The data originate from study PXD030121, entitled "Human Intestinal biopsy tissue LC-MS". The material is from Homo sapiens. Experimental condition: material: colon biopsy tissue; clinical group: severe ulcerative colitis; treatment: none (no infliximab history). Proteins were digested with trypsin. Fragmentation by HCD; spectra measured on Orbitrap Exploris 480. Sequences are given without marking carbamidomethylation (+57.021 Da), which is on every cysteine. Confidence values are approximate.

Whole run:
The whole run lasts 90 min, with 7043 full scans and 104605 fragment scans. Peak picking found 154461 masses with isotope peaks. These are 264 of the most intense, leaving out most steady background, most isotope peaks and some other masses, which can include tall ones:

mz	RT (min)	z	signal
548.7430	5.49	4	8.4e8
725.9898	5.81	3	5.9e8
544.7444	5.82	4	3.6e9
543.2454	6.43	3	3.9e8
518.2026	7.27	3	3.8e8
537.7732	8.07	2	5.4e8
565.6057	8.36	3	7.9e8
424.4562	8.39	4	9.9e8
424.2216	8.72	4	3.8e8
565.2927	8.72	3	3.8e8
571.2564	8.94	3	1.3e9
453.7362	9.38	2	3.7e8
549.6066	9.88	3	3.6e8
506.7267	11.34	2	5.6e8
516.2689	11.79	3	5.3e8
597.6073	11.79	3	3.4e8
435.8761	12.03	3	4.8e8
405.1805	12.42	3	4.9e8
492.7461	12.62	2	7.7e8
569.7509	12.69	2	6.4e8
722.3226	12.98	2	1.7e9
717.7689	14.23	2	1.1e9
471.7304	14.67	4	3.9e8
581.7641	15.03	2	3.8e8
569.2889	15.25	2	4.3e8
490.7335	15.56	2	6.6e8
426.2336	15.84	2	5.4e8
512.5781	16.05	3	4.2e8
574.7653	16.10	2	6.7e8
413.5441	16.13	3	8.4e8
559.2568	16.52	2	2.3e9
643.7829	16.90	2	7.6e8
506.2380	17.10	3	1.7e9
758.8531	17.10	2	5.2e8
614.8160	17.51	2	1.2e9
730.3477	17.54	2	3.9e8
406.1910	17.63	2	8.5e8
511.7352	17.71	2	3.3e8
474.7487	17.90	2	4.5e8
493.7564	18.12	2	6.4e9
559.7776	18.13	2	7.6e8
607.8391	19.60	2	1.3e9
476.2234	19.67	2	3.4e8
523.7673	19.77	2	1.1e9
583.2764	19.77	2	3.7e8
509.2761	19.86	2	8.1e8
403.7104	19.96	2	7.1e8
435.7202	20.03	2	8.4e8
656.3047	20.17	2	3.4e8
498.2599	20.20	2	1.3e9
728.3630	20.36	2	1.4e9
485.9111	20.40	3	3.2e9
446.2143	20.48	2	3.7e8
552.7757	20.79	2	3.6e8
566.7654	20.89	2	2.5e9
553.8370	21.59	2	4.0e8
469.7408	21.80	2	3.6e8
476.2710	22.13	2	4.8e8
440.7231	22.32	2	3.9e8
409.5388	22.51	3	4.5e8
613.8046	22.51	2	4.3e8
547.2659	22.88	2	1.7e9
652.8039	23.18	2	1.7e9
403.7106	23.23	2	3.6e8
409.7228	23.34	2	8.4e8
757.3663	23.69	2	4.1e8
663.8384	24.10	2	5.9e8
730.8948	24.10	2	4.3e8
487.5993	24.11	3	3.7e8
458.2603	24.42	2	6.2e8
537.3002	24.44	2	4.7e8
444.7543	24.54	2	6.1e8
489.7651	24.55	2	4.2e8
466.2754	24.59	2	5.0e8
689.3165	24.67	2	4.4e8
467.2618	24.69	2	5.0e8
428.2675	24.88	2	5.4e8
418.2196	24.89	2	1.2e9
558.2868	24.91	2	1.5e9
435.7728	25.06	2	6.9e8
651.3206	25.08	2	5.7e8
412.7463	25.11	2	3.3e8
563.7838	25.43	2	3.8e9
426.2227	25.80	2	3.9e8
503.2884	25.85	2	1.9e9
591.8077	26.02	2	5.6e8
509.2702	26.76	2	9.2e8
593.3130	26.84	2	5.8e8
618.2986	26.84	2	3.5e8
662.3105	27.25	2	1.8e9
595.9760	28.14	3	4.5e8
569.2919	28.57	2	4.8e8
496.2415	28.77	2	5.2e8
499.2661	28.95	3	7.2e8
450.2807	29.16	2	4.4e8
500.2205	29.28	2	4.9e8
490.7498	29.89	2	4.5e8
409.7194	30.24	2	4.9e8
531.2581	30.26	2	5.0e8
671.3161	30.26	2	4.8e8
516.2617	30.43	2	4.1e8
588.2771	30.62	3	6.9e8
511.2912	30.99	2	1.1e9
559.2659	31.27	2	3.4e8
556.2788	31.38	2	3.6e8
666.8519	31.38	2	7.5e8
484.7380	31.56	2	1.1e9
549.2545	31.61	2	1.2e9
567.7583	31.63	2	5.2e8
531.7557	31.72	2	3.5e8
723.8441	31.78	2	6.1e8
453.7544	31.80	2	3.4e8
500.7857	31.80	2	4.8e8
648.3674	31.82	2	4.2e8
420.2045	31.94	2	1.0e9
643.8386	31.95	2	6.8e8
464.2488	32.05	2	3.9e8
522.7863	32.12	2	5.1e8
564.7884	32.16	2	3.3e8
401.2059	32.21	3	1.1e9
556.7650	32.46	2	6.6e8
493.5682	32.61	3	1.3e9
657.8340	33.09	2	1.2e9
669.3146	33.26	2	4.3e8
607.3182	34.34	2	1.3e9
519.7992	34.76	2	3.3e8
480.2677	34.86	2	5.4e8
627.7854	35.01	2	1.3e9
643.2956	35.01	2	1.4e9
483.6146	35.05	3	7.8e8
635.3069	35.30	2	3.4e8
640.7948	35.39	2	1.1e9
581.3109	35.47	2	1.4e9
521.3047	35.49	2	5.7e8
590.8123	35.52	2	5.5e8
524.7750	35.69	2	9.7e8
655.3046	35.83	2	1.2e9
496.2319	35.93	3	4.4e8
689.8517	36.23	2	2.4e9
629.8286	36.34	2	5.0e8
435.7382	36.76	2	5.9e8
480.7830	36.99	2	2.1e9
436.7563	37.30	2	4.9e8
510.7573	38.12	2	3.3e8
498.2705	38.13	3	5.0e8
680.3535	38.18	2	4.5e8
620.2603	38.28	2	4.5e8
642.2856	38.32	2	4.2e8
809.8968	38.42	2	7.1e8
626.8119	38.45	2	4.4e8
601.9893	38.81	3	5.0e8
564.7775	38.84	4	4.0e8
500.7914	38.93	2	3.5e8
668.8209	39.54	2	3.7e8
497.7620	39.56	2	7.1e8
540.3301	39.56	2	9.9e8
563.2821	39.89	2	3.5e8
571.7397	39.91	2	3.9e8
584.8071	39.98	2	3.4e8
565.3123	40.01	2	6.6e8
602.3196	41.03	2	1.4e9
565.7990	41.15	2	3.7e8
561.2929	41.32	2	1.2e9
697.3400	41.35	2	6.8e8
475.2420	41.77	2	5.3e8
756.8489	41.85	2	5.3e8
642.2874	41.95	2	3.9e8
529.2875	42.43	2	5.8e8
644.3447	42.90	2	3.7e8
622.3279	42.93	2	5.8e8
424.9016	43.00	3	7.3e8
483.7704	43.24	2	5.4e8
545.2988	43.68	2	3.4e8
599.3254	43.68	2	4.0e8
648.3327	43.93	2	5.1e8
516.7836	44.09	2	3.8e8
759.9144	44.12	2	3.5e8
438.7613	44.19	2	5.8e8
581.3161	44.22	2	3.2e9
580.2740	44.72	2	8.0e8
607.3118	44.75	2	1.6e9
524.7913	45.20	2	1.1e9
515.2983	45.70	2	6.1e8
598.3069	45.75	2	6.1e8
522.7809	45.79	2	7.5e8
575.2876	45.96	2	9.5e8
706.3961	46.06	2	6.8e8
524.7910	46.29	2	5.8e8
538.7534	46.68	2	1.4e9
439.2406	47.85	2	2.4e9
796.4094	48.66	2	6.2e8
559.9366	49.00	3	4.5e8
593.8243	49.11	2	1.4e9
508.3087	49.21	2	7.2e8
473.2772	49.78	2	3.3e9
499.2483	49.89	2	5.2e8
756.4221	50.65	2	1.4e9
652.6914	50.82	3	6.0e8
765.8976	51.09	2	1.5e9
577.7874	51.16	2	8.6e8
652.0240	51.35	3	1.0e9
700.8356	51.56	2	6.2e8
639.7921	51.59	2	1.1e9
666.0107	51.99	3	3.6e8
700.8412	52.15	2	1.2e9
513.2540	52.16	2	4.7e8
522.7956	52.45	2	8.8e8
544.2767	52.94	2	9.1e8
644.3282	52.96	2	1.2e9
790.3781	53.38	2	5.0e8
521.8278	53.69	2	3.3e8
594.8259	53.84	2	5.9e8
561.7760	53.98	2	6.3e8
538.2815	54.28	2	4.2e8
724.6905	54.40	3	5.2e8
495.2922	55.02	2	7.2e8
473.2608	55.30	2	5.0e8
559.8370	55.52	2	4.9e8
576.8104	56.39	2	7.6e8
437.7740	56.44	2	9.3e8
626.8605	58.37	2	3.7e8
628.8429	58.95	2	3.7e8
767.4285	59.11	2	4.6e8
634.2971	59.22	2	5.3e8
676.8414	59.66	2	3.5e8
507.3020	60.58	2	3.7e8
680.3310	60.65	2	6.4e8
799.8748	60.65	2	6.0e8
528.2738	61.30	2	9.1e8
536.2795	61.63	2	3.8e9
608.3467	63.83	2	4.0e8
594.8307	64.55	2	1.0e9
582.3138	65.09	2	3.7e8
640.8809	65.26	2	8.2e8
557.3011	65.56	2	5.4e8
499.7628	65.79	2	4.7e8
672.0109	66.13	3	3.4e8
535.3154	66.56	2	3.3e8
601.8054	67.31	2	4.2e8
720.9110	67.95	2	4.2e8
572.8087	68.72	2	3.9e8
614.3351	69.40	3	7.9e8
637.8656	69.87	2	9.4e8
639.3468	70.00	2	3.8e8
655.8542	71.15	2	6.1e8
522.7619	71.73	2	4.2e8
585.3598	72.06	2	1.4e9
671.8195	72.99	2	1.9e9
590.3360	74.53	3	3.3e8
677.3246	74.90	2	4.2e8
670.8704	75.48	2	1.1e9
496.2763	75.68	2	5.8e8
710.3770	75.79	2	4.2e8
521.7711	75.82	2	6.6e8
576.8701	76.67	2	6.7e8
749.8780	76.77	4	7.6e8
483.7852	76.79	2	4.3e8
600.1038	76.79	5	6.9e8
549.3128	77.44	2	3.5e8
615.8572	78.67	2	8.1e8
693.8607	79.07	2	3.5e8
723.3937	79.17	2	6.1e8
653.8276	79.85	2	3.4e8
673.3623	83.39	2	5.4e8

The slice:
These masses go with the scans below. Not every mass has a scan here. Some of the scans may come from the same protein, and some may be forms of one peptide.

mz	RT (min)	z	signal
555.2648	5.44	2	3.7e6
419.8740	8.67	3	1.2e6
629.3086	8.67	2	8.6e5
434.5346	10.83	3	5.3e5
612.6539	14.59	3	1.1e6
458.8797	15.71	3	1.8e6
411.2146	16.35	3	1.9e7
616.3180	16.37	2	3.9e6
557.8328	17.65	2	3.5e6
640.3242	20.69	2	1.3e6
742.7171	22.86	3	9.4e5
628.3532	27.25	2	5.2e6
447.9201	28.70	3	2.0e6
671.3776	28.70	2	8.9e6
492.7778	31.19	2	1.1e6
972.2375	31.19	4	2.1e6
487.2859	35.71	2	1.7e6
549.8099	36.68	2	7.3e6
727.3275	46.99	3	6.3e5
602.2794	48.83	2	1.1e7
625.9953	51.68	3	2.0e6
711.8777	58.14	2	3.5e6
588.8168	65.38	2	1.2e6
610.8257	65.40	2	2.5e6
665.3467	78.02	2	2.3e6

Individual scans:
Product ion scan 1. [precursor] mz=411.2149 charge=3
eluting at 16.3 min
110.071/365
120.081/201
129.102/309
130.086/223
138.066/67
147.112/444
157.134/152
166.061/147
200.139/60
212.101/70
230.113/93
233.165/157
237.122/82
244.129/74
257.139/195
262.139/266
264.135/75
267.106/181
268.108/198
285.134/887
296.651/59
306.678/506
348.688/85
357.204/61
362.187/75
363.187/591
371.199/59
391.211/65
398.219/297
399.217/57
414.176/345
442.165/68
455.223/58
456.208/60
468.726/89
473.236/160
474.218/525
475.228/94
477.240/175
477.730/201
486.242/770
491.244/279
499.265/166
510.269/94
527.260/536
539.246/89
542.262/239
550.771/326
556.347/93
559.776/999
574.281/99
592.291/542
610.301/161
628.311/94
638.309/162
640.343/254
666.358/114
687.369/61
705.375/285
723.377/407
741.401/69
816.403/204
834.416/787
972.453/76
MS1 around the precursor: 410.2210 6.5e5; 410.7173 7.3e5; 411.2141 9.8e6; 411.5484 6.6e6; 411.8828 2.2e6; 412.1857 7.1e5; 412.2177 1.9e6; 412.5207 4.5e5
Peptide: IFHELTQTDK (confidence 99%)
Interpreted peaks: [(110.071, "immonium H"), (120.081, "immonium F"), (129.102, "y1-H2O"), (130.086, "y1-NH3"), (147.112, "y1"), (212.101, "int(TQ-H2O)"), (230.113, "int(TQ)"), (233.165, "a2"), (237.122, "y4-H2O++"), (244.129, "y2-H2O"), (257.139, "int(FH-CO)"), (262.139, "y2"), (264.135, "b4++"), (267.106, "int(HE)"), (285.134, "int(FH)"), (296.651, "y5++"), (363.187, "y3"), (371.199, "b6++"), (398.219, "b3"), (414.176, "int(FHE)"), (473.236, "y4-H2O"), (474.218, "y4-NH3"), (477.240, "b8-NH3++"), (477.730, "y8-NH3++"), (486.242, "y8++"), (491.244, "y4"), (499.265, "a4"), (527.260, "b4"), (550.771, "y9-H2O++"), (559.776, "y9++"), (574.281, "y5-H2O"), (592.291, "y5"), (640.343, "b5"), (687.369, "y6-H2O"), (705.375, "y6"), (723.377, "b6-H2O"), (816.403, "y7-H2O"), (834.416, "y7")]

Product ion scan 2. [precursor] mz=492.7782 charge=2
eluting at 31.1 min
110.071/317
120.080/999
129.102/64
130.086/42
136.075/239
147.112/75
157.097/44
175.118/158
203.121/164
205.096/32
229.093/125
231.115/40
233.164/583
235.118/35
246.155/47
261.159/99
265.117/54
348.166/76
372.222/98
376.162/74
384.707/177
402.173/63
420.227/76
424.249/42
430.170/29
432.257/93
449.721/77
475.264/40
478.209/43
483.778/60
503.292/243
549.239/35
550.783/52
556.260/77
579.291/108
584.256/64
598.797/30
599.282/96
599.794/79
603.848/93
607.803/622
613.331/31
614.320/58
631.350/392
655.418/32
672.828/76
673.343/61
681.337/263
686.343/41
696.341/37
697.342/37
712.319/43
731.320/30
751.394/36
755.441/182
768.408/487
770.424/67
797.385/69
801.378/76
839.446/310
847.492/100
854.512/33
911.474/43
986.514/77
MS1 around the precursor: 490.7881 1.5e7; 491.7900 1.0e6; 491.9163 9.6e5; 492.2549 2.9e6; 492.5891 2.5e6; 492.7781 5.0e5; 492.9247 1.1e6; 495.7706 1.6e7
Peptide: HPELITFK (confidence 40%) or QKPQAERK (confidence 20%) or something unlisted (confidence 40%)
The fragments do not clearly separate these candidates.
Interpreted peaks under the best match: [(110.071, "immonium H"), (120.080, "immonium F"), (129.102, "y1-H2O"), (130.086, "y1-NH3"), (147.112, "y1"), (235.118, "b2"), (424.249, "y7++"), (483.778, "precursor-H2O++"), (847.492, "y7")]

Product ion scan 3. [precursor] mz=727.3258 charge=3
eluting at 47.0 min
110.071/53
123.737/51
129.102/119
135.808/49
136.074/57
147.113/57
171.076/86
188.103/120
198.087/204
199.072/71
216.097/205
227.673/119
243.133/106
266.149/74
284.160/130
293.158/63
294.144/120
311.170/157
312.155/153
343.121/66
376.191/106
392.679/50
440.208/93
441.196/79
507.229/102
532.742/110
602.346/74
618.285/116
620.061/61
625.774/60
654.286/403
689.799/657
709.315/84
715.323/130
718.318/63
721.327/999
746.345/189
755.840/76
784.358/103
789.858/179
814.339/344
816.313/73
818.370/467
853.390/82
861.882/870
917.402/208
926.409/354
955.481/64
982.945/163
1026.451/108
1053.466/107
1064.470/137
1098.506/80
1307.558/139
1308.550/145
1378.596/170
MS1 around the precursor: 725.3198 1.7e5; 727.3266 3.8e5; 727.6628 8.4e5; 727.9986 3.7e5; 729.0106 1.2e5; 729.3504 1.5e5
Peptide: QSIESGSIAGGEHLCFMGSGR (confidence 90%)
Interpreted peaks: [(110.071, "immonium H"), (188.103, "a2"), (198.087, "b2-H2O"), (199.072, "b2-NH3"), (216.097, "b2"), (243.133, "int(IE)"), (311.170, "b3-H2O"), (312.155, "b3-NH3"), (376.191, "y4"), (440.208, "b4-H2O"), (441.196, "b4-NH3"), (507.229, "y5"), (532.742, "y9++"), (618.285, "b13-H2O++"), (625.774, "y11++"), (654.286, "y12++"), (689.799, "y13++"), (721.327, "precursor-H2O+++"), (746.345, "y14++"), (789.858, "y15++"), (814.339, "y7"), (818.370, "y16++"), (861.882, "y17++"), (917.402, "y18-H2O++"), (926.409, "y18++"), (982.945, "y19++"), (1026.451, "y20++"), (1064.470, "y9"), (1098.506, "b12-H2O"), (1307.558, "y12"), (1308.550, "y12 isotope"), (1378.596, "y13")]

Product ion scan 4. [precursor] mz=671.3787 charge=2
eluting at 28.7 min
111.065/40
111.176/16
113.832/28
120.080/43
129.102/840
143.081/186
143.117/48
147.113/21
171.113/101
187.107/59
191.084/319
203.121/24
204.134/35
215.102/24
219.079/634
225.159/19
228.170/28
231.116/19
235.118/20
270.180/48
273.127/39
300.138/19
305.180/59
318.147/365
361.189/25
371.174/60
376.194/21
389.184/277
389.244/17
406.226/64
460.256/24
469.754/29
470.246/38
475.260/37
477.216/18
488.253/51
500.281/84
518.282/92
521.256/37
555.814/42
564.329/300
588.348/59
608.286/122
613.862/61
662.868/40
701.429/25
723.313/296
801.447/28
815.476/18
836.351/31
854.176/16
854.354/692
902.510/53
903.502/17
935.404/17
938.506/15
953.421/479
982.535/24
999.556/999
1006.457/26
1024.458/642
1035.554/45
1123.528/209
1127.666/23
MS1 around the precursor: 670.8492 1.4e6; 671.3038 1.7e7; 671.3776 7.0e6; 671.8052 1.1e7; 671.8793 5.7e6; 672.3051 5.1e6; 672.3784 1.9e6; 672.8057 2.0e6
Peptide: DVKPSNILVNSR (confidence 99%)
Interpreted peaks: [(187.107, "a2"), (215.102, "b2"), (376.194, "y3"), (475.260, "y4"), (500.281, "y9++"), (555.814, "y10-NH3++"), (564.329, "y10++"), (588.348, "y5"), (613.862, "y11++"), (662.868, "precursor-NH3++"), (701.429, "y6"), (815.476, "y7"), (902.510, "y8"), (982.535, "y9-NH3"), (999.556, "y9"), (1127.666, "y10")]
Apparently also in the isolation window: SMVAVMDSDTTGK (2+, m/z 671.31): y1 147.113, y2 204.134, b2 219.079, y3 305.180, b3 318.147, b4 389.184, y4 406.226, b5 488.253, y5 521.256, y6 608.286, y7 723.313, y8 854.354, y9 953.421, y10 1024.458, y11 1123.528

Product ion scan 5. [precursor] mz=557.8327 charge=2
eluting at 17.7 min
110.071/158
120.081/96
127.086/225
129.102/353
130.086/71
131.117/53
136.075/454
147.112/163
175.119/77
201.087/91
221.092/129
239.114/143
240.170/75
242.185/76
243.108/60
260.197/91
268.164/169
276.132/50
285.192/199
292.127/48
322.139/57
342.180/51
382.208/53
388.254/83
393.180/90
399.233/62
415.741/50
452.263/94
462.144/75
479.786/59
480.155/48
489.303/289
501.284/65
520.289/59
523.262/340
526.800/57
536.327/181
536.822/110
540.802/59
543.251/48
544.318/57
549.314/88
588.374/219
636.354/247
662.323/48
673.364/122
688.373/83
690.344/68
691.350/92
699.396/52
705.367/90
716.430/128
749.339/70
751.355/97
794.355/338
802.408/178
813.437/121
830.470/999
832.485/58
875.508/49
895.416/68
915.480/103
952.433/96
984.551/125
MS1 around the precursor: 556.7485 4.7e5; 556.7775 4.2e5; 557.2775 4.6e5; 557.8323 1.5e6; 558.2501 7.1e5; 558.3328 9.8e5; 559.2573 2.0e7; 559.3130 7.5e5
Peptide: LK(+43.01)NQVTQLK (confidence 85%) or (+43.01)-LKNQVTQLK (confidence 5%)
Same sequence; the site is what is uncertain.
Interpreted peaks under the best match: [(129.102, "y1-H2O"), (130.086, "y1-NH3"), (147.112, "y1"), (242.185, "y2-H2O"), (260.197, "y2"), (268.164, "b2-NH3"), (285.192, "b2"), (342.180, "int(NQV)"), (382.208, "b3-NH3"), (388.254, "y3"), (399.233, "b3"), (415.741, "y7++"), (489.303, "y4"), (501.284, "y8++"), (549.314, "precursor-NH3++"), (588.374, "y5"), (699.396, "y6-NH3"), (716.430, "y6"), (813.437, "y7-NH3"), (830.470, "y7"), (984.551, "y8-NH3")]

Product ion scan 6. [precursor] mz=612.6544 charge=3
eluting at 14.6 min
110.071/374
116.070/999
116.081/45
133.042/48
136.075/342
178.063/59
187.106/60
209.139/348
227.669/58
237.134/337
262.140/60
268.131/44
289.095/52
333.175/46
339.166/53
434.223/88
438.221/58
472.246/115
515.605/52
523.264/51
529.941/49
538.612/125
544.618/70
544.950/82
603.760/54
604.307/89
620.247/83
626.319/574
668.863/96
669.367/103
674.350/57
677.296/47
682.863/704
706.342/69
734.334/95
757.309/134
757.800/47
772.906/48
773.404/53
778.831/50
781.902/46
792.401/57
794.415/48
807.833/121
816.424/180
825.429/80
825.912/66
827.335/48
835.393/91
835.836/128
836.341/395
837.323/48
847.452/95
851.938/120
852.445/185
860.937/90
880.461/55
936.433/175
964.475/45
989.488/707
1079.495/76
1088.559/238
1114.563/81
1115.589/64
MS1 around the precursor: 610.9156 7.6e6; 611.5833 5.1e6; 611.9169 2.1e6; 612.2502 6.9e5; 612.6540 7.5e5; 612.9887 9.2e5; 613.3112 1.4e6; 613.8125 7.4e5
Peptide: RPLEQQQPHHIPTSAP (confidence 60%) or something unlisted (confidence 40%)
Interpreted peaks: [(110.071, "immonium H"), (116.070, "y1"), (187.106, "y2"), (237.134, "b2-NH3"), (472.246, "y5"), (626.319, "b10++"), (674.350, "b11-NH3++"), (682.863, "b11++"), (772.906, "b13-H2O++"), (773.404, "b13-NH3++"), (781.902, "b13++"), (816.424, "b14-H2O++"), (825.429, "b14++"), (851.938, "b15-H2O++"), (852.445, "b15-NH3++"), (860.937, "b15++"), (880.461, "b7"), (1114.563, "b9")]

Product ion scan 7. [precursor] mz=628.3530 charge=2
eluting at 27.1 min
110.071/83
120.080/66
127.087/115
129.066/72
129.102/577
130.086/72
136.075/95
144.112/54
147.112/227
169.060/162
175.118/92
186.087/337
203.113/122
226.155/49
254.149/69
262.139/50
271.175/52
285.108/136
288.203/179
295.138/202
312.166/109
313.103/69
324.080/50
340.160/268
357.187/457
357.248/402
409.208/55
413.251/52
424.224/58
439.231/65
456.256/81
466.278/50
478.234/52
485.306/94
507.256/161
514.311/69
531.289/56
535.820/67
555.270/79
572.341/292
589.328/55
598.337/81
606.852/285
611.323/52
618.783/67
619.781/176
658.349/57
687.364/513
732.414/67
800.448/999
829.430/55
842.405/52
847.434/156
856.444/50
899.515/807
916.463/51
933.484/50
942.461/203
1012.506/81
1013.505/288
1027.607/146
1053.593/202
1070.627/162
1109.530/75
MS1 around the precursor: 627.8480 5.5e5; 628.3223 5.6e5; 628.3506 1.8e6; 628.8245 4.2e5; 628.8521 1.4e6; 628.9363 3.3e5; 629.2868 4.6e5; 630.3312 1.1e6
Peptide: GQK(+43.01)VLDSGAPIK (confidence 90%)
Interpreted peaks: [(129.066, "int(GA)"), (129.102, "y1-H2O"), (130.086, "y1-NH3"), (147.112, "y1"), (169.060, "b2-NH3"), (186.087, "b2"), (271.175, "int(K(+43.01)V)"), (340.160, "b3-NH3"), (357.187, "b3"), (357.248, "y3"), (439.231, "b4-NH3"), (456.256, "b4"), (485.306, "y5"), (572.341, "y6"), (687.364, "y7"), (800.448, "y8"), (899.515, "y9"), (1053.593, "y10-NH3"), (1070.627, "y10")]

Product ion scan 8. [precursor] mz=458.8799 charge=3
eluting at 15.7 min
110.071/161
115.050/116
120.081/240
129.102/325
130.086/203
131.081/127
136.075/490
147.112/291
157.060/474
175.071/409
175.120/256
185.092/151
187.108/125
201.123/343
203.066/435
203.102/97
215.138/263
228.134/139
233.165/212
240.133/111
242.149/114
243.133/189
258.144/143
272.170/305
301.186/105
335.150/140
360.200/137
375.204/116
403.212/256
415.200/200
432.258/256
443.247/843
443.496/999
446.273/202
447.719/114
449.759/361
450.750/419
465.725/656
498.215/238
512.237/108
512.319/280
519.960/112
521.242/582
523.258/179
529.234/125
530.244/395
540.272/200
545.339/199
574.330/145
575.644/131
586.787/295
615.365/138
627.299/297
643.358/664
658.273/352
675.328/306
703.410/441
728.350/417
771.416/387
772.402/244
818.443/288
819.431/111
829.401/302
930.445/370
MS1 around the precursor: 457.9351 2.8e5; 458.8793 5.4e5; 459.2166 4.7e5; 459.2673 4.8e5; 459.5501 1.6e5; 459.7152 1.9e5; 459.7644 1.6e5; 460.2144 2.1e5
Peptide: SDLETTTSHMPR (confidence 99%)
Interpreted peaks: [(110.071, "immonium H"), (175.071, "a2"), (175.120, "y1"), (203.066, "b2"), (272.170, "y2"), (403.212, "y3"), (415.200, "y7++"), (465.725, "y8++"), (521.242, "y9-H2O++"), (530.244, "y9++"), (540.272, "y4"), (586.787, "y10++"), (627.299, "y5"), (728.350, "y6"), (829.401, "y7"), (930.445, "y8")]

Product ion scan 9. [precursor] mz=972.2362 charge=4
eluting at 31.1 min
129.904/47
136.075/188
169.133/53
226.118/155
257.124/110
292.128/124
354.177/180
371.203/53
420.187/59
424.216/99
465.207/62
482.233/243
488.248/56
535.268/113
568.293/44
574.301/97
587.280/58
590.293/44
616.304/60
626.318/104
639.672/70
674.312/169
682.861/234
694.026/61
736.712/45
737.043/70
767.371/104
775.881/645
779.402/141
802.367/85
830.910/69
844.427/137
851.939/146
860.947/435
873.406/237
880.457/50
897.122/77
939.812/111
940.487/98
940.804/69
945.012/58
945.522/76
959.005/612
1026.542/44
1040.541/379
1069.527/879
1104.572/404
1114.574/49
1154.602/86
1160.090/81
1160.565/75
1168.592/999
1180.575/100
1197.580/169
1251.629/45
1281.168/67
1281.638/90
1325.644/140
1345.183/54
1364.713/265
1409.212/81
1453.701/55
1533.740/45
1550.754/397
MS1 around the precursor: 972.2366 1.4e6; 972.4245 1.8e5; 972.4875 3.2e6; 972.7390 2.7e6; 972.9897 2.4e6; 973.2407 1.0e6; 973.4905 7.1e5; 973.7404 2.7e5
Peptide: RPLEQQQPHHIPTSAPVYQQPQQQPVAQSYGGYK (confidence 99%)
Interpreted peaks: [(136.075, "immonium Y"), (226.118, "int(QP)"), (257.124, "int(QQ)"), (292.128, "int(YQ)"), (354.177, "int(QQP)"), (420.187, "int(YQQ)"), (424.216, "y4"), (482.233, "int(QQQP)"), (488.248, "int(PVYQ)"), (535.268, "y10++"), (574.301, "b15+++"), (587.280, "y5"), (590.293, "y11-H2O++"), (616.304, "int(PVYQQ)"), (626.318, "b10++"), (639.672, "b17+++"), (674.312, "y6"), (682.861, "b11++"), (694.026, "b18+++"), (736.712, "b19+++"), (737.043, "b19+++ isotope"), (767.371, "y14-NH3++"), (775.881, "y14++"), (779.402, "b20+++"), (802.367, "y7"), (830.910, "y15-H2O++"), (851.939, "b15-H2O++"), (860.947, "b15++"), (873.406, "y8"), (880.457, "b7"), (897.122, "b23+++"), (939.812, "b24+++"), (959.005, "b17++"), (1040.541, "b18++"), (1069.527, "y10"), (1104.572, "b19++"), (1114.574, "b9"), (1160.090, "b20-NH3++"), (1168.592, "b20++"), (1197.580, "y11"), (1251.629, "b10"), (1325.644, "y12"), (1345.183, "b23++"), (1364.713, "b11"), (1409.212, "b24++"), (1453.701, "y13"), (1533.740, "y14-NH3"), (1550.754, "y14")]

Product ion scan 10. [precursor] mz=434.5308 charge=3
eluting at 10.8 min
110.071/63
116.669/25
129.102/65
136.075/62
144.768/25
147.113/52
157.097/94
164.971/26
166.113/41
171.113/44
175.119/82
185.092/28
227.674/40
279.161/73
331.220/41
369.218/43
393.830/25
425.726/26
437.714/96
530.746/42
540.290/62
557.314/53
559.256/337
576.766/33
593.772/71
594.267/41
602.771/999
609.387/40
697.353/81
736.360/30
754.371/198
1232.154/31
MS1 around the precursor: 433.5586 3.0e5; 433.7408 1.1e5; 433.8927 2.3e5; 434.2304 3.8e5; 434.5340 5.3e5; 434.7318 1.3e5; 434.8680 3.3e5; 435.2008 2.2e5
Peptide: PSGGEGMEPERR (confidence 90%)
Interpreted peaks: [(157.097, "a2"), (166.113, "y2++"), (175.119, "y1"), (185.092, "b2"), (279.161, "y4++"), (331.220, "y2"), (437.714, "y7++"), (530.746, "y9++"), (540.290, "y4-NH3"), (557.314, "y4"), (559.256, "y10++"), (593.772, "y11-H2O++"), (602.771, "y11++")]

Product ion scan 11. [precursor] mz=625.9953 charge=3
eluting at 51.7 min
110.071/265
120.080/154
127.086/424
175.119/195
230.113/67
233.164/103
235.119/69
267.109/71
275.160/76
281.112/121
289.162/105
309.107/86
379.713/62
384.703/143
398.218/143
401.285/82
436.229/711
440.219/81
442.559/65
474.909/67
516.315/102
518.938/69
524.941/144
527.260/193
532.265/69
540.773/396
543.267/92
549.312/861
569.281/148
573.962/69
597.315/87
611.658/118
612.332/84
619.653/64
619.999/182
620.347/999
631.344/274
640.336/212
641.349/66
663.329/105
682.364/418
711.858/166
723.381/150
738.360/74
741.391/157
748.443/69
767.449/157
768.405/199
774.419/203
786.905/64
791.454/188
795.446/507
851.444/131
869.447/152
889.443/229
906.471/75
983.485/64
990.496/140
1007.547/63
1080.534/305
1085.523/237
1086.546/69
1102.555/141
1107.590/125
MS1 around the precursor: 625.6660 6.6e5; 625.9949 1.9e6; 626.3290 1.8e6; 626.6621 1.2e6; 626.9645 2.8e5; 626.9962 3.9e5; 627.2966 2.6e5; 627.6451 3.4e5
Relative to scan 1, the neutral mass is about 644.34 Da heavier. Shared peaks include scan 1's b3, b4 and b5. Shifted by that mass: that scan's y1 to 791.454 (y6 here), y2 to 906.471 (y7 here).
Peptide: IFHELTQTDK(+43.01)ALFNR (confidence 90%)
Interpreted peaks: [(110.071, "immonium H"), (120.080, "immonium F"), (175.119, "y1"), (230.113, "int(TQ)"), (233.164, "a2"), (267.109, "int(HE)"), (275.160, "y4++"), (289.162, "y2"), (398.218, "b3"), (436.229, "y3"), (527.260, "b4"), (543.267, "b9++"), (549.312, "y4"), (619.999, "precursor-H2O+++"), (620.347, "y5"), (640.336, "b5"), (723.381, "b6-H2O"), (741.391, "b6"), (774.419, "y6-NH3"), (791.454, "y6"), (869.447, "b7"), (889.443, "y7-NH3"), (906.471, "y7"), (990.496, "y8-NH3"), (1085.523, "b9")]

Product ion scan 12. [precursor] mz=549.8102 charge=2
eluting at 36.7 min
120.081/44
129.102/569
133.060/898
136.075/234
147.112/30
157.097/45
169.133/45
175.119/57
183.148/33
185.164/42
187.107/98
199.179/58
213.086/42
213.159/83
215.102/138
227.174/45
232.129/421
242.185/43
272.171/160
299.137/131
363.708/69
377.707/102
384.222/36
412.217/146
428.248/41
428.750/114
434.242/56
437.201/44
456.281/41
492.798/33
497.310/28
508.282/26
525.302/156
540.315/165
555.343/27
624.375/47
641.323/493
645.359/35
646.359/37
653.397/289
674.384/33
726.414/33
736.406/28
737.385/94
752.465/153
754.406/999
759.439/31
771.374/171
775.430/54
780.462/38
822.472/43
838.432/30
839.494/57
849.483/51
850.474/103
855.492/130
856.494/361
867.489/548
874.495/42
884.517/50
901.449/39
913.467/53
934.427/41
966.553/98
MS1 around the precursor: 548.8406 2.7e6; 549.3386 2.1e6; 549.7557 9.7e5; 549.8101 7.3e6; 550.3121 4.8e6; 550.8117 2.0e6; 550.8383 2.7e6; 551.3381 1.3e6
Compared with scan 4, the neutral mass is about 243.14 Da lighter. Shared peaks include that scan's b2. Moved by the same mass: that scan's y3 to 133.060 (y1 here), y4 to 232.129 (y2 here), y10 to 884.517 (y8 here).
Peptide: DVKPSNILVN (confidence 95%)
Interpreted peaks: [(133.060, "y1"), (185.164, "int(LV-CO)"), (187.107, "a2"), (199.179, "int(IL-CO)"), (213.159, "int(LV)"), (215.102, "b2"), (227.174, "int(IL)"), (232.129, "y2"), (377.707, "b7++"), (412.217, "int(PSNI)"), (428.248, "int(SNIL)"), (525.302, "int(PSNIL)"), (641.323, "b6"), (726.414, "a7"), (737.385, "b7-NH3"), (754.406, "b7"), (839.494, "a8"), (849.483, "b8-H2O"), (867.489, "b8"), (884.517, "y8"), (966.553, "b9")]

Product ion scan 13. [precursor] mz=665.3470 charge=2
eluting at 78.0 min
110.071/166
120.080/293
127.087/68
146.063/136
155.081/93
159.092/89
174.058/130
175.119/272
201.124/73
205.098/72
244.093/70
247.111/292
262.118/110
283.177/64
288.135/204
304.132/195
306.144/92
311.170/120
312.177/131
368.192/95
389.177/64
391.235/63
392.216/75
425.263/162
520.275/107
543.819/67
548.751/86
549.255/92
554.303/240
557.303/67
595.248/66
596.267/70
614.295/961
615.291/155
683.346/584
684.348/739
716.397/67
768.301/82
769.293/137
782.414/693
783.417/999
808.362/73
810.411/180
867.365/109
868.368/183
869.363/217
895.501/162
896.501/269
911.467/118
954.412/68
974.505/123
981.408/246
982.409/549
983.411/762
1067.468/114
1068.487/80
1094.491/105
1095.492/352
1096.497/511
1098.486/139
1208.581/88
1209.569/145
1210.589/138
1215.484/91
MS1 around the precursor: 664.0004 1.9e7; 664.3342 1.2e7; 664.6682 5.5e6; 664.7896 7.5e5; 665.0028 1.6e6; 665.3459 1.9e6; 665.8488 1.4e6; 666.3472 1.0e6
Peptide: ASFITPVPGGVGPM (confidence 85%) or something unlisted (confidence 15%)
Interpreted peaks: [(120.080, "immonium F"), (247.111, "y2"), (288.135, "b3-H2O"), (304.132, "y3"), (306.144, "b3"), (520.275, "b5"), (614.295, "y7"), (716.397, "b7"), (810.411, "y9"), (911.467, "y10")]

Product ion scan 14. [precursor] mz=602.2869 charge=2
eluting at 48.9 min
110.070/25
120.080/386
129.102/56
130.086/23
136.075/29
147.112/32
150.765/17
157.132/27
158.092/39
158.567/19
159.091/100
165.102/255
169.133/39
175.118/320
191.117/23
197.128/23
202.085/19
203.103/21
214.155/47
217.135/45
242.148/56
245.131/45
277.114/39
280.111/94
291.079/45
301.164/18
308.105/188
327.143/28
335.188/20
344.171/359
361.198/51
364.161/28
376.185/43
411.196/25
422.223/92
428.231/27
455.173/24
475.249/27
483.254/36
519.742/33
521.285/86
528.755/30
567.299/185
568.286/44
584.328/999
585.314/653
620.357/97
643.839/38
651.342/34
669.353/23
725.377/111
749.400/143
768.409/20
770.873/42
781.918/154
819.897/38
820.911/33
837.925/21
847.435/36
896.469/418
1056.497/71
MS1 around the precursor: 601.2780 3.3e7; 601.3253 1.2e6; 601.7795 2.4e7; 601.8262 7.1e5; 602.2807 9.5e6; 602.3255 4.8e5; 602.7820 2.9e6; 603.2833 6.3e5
Peptide: FCFEVVSTSK (confidence 99%)
Interpreted peaks: [(120.080, "immonium F"), (129.102, "y1-H2O"), (130.086, "y1-NH3"), (147.112, "y1"), (280.111, "a2"), (308.105, "b2"), (335.188, "y3"), (376.185, "int(FEV)"), (422.223, "y4"), (455.173, "b3"), (519.742, "y9-H2O++"), (521.285, "y5"), (528.755, "y9++"), (620.357, "y6"), (749.400, "y7"), (896.469, "y8"), (1056.497, "y9")]

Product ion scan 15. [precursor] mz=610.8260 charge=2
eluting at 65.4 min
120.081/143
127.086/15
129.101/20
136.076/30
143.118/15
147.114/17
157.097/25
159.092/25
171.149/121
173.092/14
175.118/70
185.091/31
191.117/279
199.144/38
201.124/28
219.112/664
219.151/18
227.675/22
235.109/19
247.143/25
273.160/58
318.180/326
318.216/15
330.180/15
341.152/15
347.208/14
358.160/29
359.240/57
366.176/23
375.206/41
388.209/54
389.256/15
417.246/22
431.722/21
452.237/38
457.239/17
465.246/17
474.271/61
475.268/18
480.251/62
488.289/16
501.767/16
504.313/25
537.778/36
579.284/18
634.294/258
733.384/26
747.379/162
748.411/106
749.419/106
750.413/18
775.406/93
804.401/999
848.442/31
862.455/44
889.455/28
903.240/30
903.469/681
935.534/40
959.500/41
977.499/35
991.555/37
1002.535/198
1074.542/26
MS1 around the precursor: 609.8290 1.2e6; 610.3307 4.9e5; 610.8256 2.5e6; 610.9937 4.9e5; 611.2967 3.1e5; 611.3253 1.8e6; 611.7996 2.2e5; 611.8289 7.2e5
Peptide: AFVVGICDLAR (confidence 99%)
Interpreted peaks: [(120.081, "immonium F"), (129.101, "int(VG-CO)"), (157.097, "int(VG)"), (171.149, "int(VV-CO)"), (175.118, "y1"), (191.117, "a2"), (199.144, "int(VV)"), (219.112, "b2"), (247.143, "int(FV)"), (318.180, "b3"), (359.240, "y3"), (389.256, "a4"), (417.246, "b4"), (452.237, "y8++"), (457.239, "y4-NH3"), (474.271, "b5"), (501.767, "y9++"), (634.294, "y5"), (747.379, "b7"), (804.401, "y7"), (903.469, "y8"), (1002.535, "y9")]

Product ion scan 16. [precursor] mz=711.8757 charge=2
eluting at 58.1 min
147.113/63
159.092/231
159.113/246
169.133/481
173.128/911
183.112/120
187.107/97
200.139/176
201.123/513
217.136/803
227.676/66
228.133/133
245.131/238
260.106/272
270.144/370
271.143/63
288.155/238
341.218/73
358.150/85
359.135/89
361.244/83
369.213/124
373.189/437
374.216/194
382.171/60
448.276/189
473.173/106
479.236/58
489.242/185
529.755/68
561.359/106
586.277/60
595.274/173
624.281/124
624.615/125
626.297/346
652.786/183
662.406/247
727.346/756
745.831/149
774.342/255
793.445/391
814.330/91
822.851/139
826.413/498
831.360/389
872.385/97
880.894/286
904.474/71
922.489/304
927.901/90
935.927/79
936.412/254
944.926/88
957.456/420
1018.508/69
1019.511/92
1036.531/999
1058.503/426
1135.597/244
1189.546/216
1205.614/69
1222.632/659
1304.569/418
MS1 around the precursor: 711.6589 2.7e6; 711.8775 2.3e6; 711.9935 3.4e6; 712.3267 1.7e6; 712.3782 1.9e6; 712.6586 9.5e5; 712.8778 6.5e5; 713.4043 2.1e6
Peptide: SLSVNEMTLSTLK (confidence 99%)
Interpreted peaks: [(147.113, "y1"), (159.113, "int(SV-CO)"), (173.128, "a2"), (183.112, "b2-H2O"), (187.107, "int(SV)"), (201.123, "b2"), (270.144, "b3-H2O"), (288.155, "b3"), (361.244, "y3"), (369.213, "b4-H2O"), (448.276, "y4"), (561.359, "y5"), (662.406, "y6"), (793.445, "y7"), (904.474, "y8-H2O"), (922.489, "y8"), (1019.511, "y9-NH3"), (1036.531, "y9"), (1135.597, "y10"), (1205.614, "y11-NH3"), (1222.632, "y11")]
Apparently also in the isolation window: IMQVNGWDMTMVTHDQAR (3+, m/z 711.66): b2 245.131, b3 373.189, y3 374.216, y4 489.242, y5 626.297, y6 727.346, y7 826.413, y8 957.456, y9 1058.503, y10 1189.546, y11 1304.569

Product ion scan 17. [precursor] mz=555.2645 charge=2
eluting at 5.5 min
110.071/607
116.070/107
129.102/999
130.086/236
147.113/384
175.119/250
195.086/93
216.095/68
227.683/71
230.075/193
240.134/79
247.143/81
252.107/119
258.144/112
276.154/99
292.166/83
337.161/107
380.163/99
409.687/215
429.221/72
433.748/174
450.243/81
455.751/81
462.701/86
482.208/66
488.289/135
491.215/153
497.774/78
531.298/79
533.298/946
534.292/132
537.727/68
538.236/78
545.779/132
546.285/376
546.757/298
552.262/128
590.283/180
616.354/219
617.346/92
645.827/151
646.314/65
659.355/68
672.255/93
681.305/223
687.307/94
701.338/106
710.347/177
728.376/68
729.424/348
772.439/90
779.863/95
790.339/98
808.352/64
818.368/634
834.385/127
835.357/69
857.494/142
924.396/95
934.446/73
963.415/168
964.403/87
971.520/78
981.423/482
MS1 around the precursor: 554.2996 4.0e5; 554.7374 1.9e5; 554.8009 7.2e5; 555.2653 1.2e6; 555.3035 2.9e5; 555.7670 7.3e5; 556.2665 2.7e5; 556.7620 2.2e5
Peptide: KYHEEFEK (confidence 99%)
Interpreted peaks: [(110.071, "immonium H"), (129.102, "y1-H2O"), (130.086, "y1-NH3"), (147.113, "y1"), (258.144, "y2-H2O"), (276.154, "y2"), (292.166, "b2"), (409.687, "y6++"), (429.221, "b3"), (482.208, "b7++"), (491.215, "y7++"), (546.757, "precursor-NH3++"), (552.262, "y4"), (681.305, "y5"), (687.307, "b5"), (818.368, "y6"), (834.385, "b6"), (963.415, "b7"), (964.403, "y7-NH3"), (981.423, "y7")]

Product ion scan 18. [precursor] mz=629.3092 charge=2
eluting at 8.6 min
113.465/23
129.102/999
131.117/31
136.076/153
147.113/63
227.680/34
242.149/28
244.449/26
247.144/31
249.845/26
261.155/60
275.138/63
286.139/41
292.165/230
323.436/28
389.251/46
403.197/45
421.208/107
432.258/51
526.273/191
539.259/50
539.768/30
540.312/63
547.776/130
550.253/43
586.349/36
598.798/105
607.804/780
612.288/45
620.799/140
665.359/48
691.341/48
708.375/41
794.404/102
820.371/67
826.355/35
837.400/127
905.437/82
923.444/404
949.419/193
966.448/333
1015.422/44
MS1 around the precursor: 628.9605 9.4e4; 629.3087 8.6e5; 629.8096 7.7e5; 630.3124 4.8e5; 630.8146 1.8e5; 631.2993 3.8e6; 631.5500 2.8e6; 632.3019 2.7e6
Peptide: YKEEFEK(+43.01)NK (confidence 90%)
Interpreted peaks: [(129.102, "y1-H2O"), (136.076, "immonium Y"), (147.113, "y1"), (261.155, "y2"), (275.138, "b2-NH3"), (292.165, "b2"), (403.197, "b3-H2O"), (421.208, "b3"), (432.258, "y3"), (539.259, "y8-NH3++"), (547.776, "y8++"), (550.253, "b4"), (620.799, "precursor-NH3++"), (691.341, "y5-NH3"), (708.375, "y5"), (820.371, "y6-NH3"), (826.355, "b6"), (837.400, "y6"), (949.419, "y7-NH3"), (966.448, "y7")]

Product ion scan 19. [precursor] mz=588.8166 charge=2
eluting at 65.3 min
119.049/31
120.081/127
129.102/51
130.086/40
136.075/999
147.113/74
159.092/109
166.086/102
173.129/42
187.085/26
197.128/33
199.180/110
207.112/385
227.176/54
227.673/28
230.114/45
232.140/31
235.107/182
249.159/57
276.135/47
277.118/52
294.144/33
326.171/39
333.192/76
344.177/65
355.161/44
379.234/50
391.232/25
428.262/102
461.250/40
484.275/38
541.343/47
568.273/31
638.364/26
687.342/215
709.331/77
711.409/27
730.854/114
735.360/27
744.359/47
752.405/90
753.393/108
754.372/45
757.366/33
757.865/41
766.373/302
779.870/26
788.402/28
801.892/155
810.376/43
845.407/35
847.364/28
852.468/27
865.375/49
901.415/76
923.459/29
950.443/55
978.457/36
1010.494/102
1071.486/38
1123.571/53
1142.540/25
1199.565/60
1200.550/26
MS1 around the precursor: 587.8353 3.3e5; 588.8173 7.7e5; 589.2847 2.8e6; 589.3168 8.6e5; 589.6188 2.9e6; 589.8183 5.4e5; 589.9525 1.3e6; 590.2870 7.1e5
Peptide: LLQELNATQF (confidence 75%) or something unlisted (confidence 25%)
Interpreted peaks: [(120.081, "immonium F"), (166.086, "y1"), (199.180, "a2"), (227.176, "b2"), (276.135, "y2-H2O"), (277.118, "y2-NH3"), (294.144, "y2"), (484.275, "b4"), (711.409, "b6"), (950.443, "y8")]

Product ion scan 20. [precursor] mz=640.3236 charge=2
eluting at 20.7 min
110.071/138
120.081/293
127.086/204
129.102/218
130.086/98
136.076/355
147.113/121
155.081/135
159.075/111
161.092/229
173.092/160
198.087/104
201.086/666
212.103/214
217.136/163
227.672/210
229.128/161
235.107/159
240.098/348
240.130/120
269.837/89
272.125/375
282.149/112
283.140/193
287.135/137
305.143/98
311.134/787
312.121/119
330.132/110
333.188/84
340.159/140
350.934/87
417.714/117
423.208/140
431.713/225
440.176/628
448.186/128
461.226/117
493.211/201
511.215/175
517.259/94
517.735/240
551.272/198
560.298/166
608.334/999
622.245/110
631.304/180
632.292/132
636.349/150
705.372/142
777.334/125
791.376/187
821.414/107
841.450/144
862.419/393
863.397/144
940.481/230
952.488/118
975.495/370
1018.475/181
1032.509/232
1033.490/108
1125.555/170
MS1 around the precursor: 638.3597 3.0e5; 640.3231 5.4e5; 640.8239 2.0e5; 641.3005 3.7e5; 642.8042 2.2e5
Peptide: GPGQGSGHLAIGSAA (confidence 99%)
Interpreted peaks: [(110.071, "immonium H"), (127.086, "a2"), (155.081, "b2"), (161.092, "y2"), (212.103, "b3"), (283.140, "int(PGQ)"), (287.135, "y4-H2O"), (305.143, "y4"), (340.159, "b4"), (431.713, "b10++"), (551.272, "b13-H2O++"), (791.376, "b9"), (862.419, "b10"), (940.481, "y11"), (975.495, "b11"), (1032.509, "b12"), (1125.555, "y13")]

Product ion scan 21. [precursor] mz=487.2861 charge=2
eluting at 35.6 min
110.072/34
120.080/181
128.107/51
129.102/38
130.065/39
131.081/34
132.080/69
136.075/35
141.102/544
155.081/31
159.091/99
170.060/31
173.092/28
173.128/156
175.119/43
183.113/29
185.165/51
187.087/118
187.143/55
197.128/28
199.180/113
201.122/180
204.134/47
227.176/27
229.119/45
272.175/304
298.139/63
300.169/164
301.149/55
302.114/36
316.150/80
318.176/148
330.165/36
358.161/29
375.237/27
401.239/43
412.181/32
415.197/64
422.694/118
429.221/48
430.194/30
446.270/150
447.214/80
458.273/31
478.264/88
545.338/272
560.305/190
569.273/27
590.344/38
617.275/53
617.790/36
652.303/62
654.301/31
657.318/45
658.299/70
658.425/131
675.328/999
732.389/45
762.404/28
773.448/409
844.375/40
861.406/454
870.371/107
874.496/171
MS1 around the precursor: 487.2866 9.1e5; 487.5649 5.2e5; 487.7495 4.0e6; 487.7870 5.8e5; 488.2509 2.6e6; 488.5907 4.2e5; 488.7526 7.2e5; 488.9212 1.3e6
Peptide: VTDIVSIAR (confidence 99%)
Interpreted peaks: [(173.128, "a2"), (175.119, "y1"), (183.113, "b2-H2O"), (201.122, "b2"), (298.139, "b3-H2O"), (316.150, "b3"), (330.165, "int(TDI)"), (446.270, "y4"), (545.338, "y5"), (658.425, "y6"), (773.448, "y7"), (874.496, "y8")]

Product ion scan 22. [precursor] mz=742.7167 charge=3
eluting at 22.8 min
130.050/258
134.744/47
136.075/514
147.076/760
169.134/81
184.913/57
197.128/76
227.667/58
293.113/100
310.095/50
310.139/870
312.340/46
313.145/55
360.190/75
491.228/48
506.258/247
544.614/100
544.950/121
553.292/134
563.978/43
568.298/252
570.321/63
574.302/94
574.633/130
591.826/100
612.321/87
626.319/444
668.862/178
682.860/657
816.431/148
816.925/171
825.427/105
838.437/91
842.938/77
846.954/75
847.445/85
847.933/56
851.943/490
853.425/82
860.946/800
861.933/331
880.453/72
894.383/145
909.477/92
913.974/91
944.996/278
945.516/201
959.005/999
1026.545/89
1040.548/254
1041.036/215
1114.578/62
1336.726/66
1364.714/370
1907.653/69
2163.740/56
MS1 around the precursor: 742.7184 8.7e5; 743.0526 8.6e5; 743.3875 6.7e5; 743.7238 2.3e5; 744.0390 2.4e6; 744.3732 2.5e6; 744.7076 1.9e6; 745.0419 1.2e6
Against scan 9, the neutral mass is about 1659.79 Da lighter. The peaks in common include scan 9's b7, b9, b10++, b11, b11++, b15++ and b17++.
Peptide: RPLEQQQPHHIPTSAPVYQ (confidence 99%)
Interpreted peaks: [(130.050, "y1-NH3"), (136.075, "immonium Y"), (147.076, "y1"), (169.134, "int(PV-CO)"), (197.128, "int(PV)"), (293.113, "y2-NH3"), (310.139, "y2"), (360.190, "int(PVY)"), (506.258, "y4"), (626.319, "b10++"), (682.860, "b11++"), (825.427, "b14++"), (851.943, "b15-H2O++"), (860.946, "b15++"), (880.453, "b7"), (909.477, "b16++"), (959.005, "b17++"), (1114.578, "b9"), (1336.726, "a11"), (1364.714, "b11")]

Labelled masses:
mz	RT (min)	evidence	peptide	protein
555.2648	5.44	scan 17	KYHEEFEK	LASP1
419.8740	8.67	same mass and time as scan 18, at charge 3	YKEEFEK(+43.01)NK	LASP1
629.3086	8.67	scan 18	YKEEFEK(+43.01)NK	LASP1
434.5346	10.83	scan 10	PSGGEGMEPERR	LASP1
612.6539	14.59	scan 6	RPLEQQQPHHIPTSAP (uncertain)	LASP1, if the peptide is right
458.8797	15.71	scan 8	SDLETTTSHMPR	TGFB1I1
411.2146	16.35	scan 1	IFHELTQTDK	MTHFD1
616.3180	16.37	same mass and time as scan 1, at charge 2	IFHELTQTDK	MTHFD1
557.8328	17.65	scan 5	LK(+43.01)NQVTQLK (site uncertain)	MTHFD1
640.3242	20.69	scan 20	GPGQGSGHLAIGSAA	ACAP1
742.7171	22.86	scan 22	RPLEQQQPHHIPTSAPVYQ	LASP1
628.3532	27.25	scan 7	GQK(+43.01)VLDSGAPIK	ATP5F1B
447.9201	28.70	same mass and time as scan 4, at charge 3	DVKPSNILVNSR	MAP2K2 (or a close relative)
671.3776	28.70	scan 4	DVKPSNILVNSR	MAP2K2 (or a close relative)
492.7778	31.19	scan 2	HPELITFK (only a guess)	TBC1D23, if the peptide is right
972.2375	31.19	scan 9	RPLEQQQPHHIPTSAPVYQQPQQQPVAQSYGGYK	LASP1
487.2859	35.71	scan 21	VTDIVSIAR	DPYD
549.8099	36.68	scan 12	DVKPSNILVN	MAP2K2 (or a close relative)
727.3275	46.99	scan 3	QSIESGSIAGGEHLCFMGSGR	TBC1D23
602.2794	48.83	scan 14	FCFEVVSTSK	ACAP1
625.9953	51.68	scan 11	IFHELTQTDK(+43.01)ALFNR	MTHFD1
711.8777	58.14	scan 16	SLSVNEMTLSTLK	DPYD
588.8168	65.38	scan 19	LLQELNATQF (uncertain)	TGFB1I1, if the peptide is right
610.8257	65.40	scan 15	AFVVGICDLAR	ACAP1
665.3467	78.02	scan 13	ASFITPVPGGVGPM	MTHFD1

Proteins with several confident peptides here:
- Scans 1, 5, 11 and 13: 4 peptides of C-1-tetrahydrofolate synthase, cytoplasmic (MTHFD1, P11586). These scans cover residues 20-28, 265-278 and 464-478 of its 935 residues.
- Scans 4 and 12: 2 peptides of Dual specificity mitogen-activated protein kinase kinase 2 (MAP2K2, P36507). These scans cover residues 194-205 of its 400 residues. Each could also come from a close relative.
- Scans 9, 10, 17, 18 and 22: 5 peptides of LIM and SH3 domain protein 1 (LASP1, Q14847). These scans cover residues 86-94, 121-128, 133-144 and 154-187 of its 261 residues. Scan 6 may belong here too.
- Scans 14, 15 and 20: 3 peptides of Arf-GAP with coiled-coil, ANK repeat and PH domain-containing protein 1 (ACAP1, Q15027). These scans cover residues 58-68, 327-336 and 374-388 of its 740 residues.
- Scans 16 and 21: 2 peptides of Dihydropyrimidine dehydrogenase [NADP(+)] (DPYD, Q12882). These scans cover residues 260-272 and 714-722 of its 1025 residues.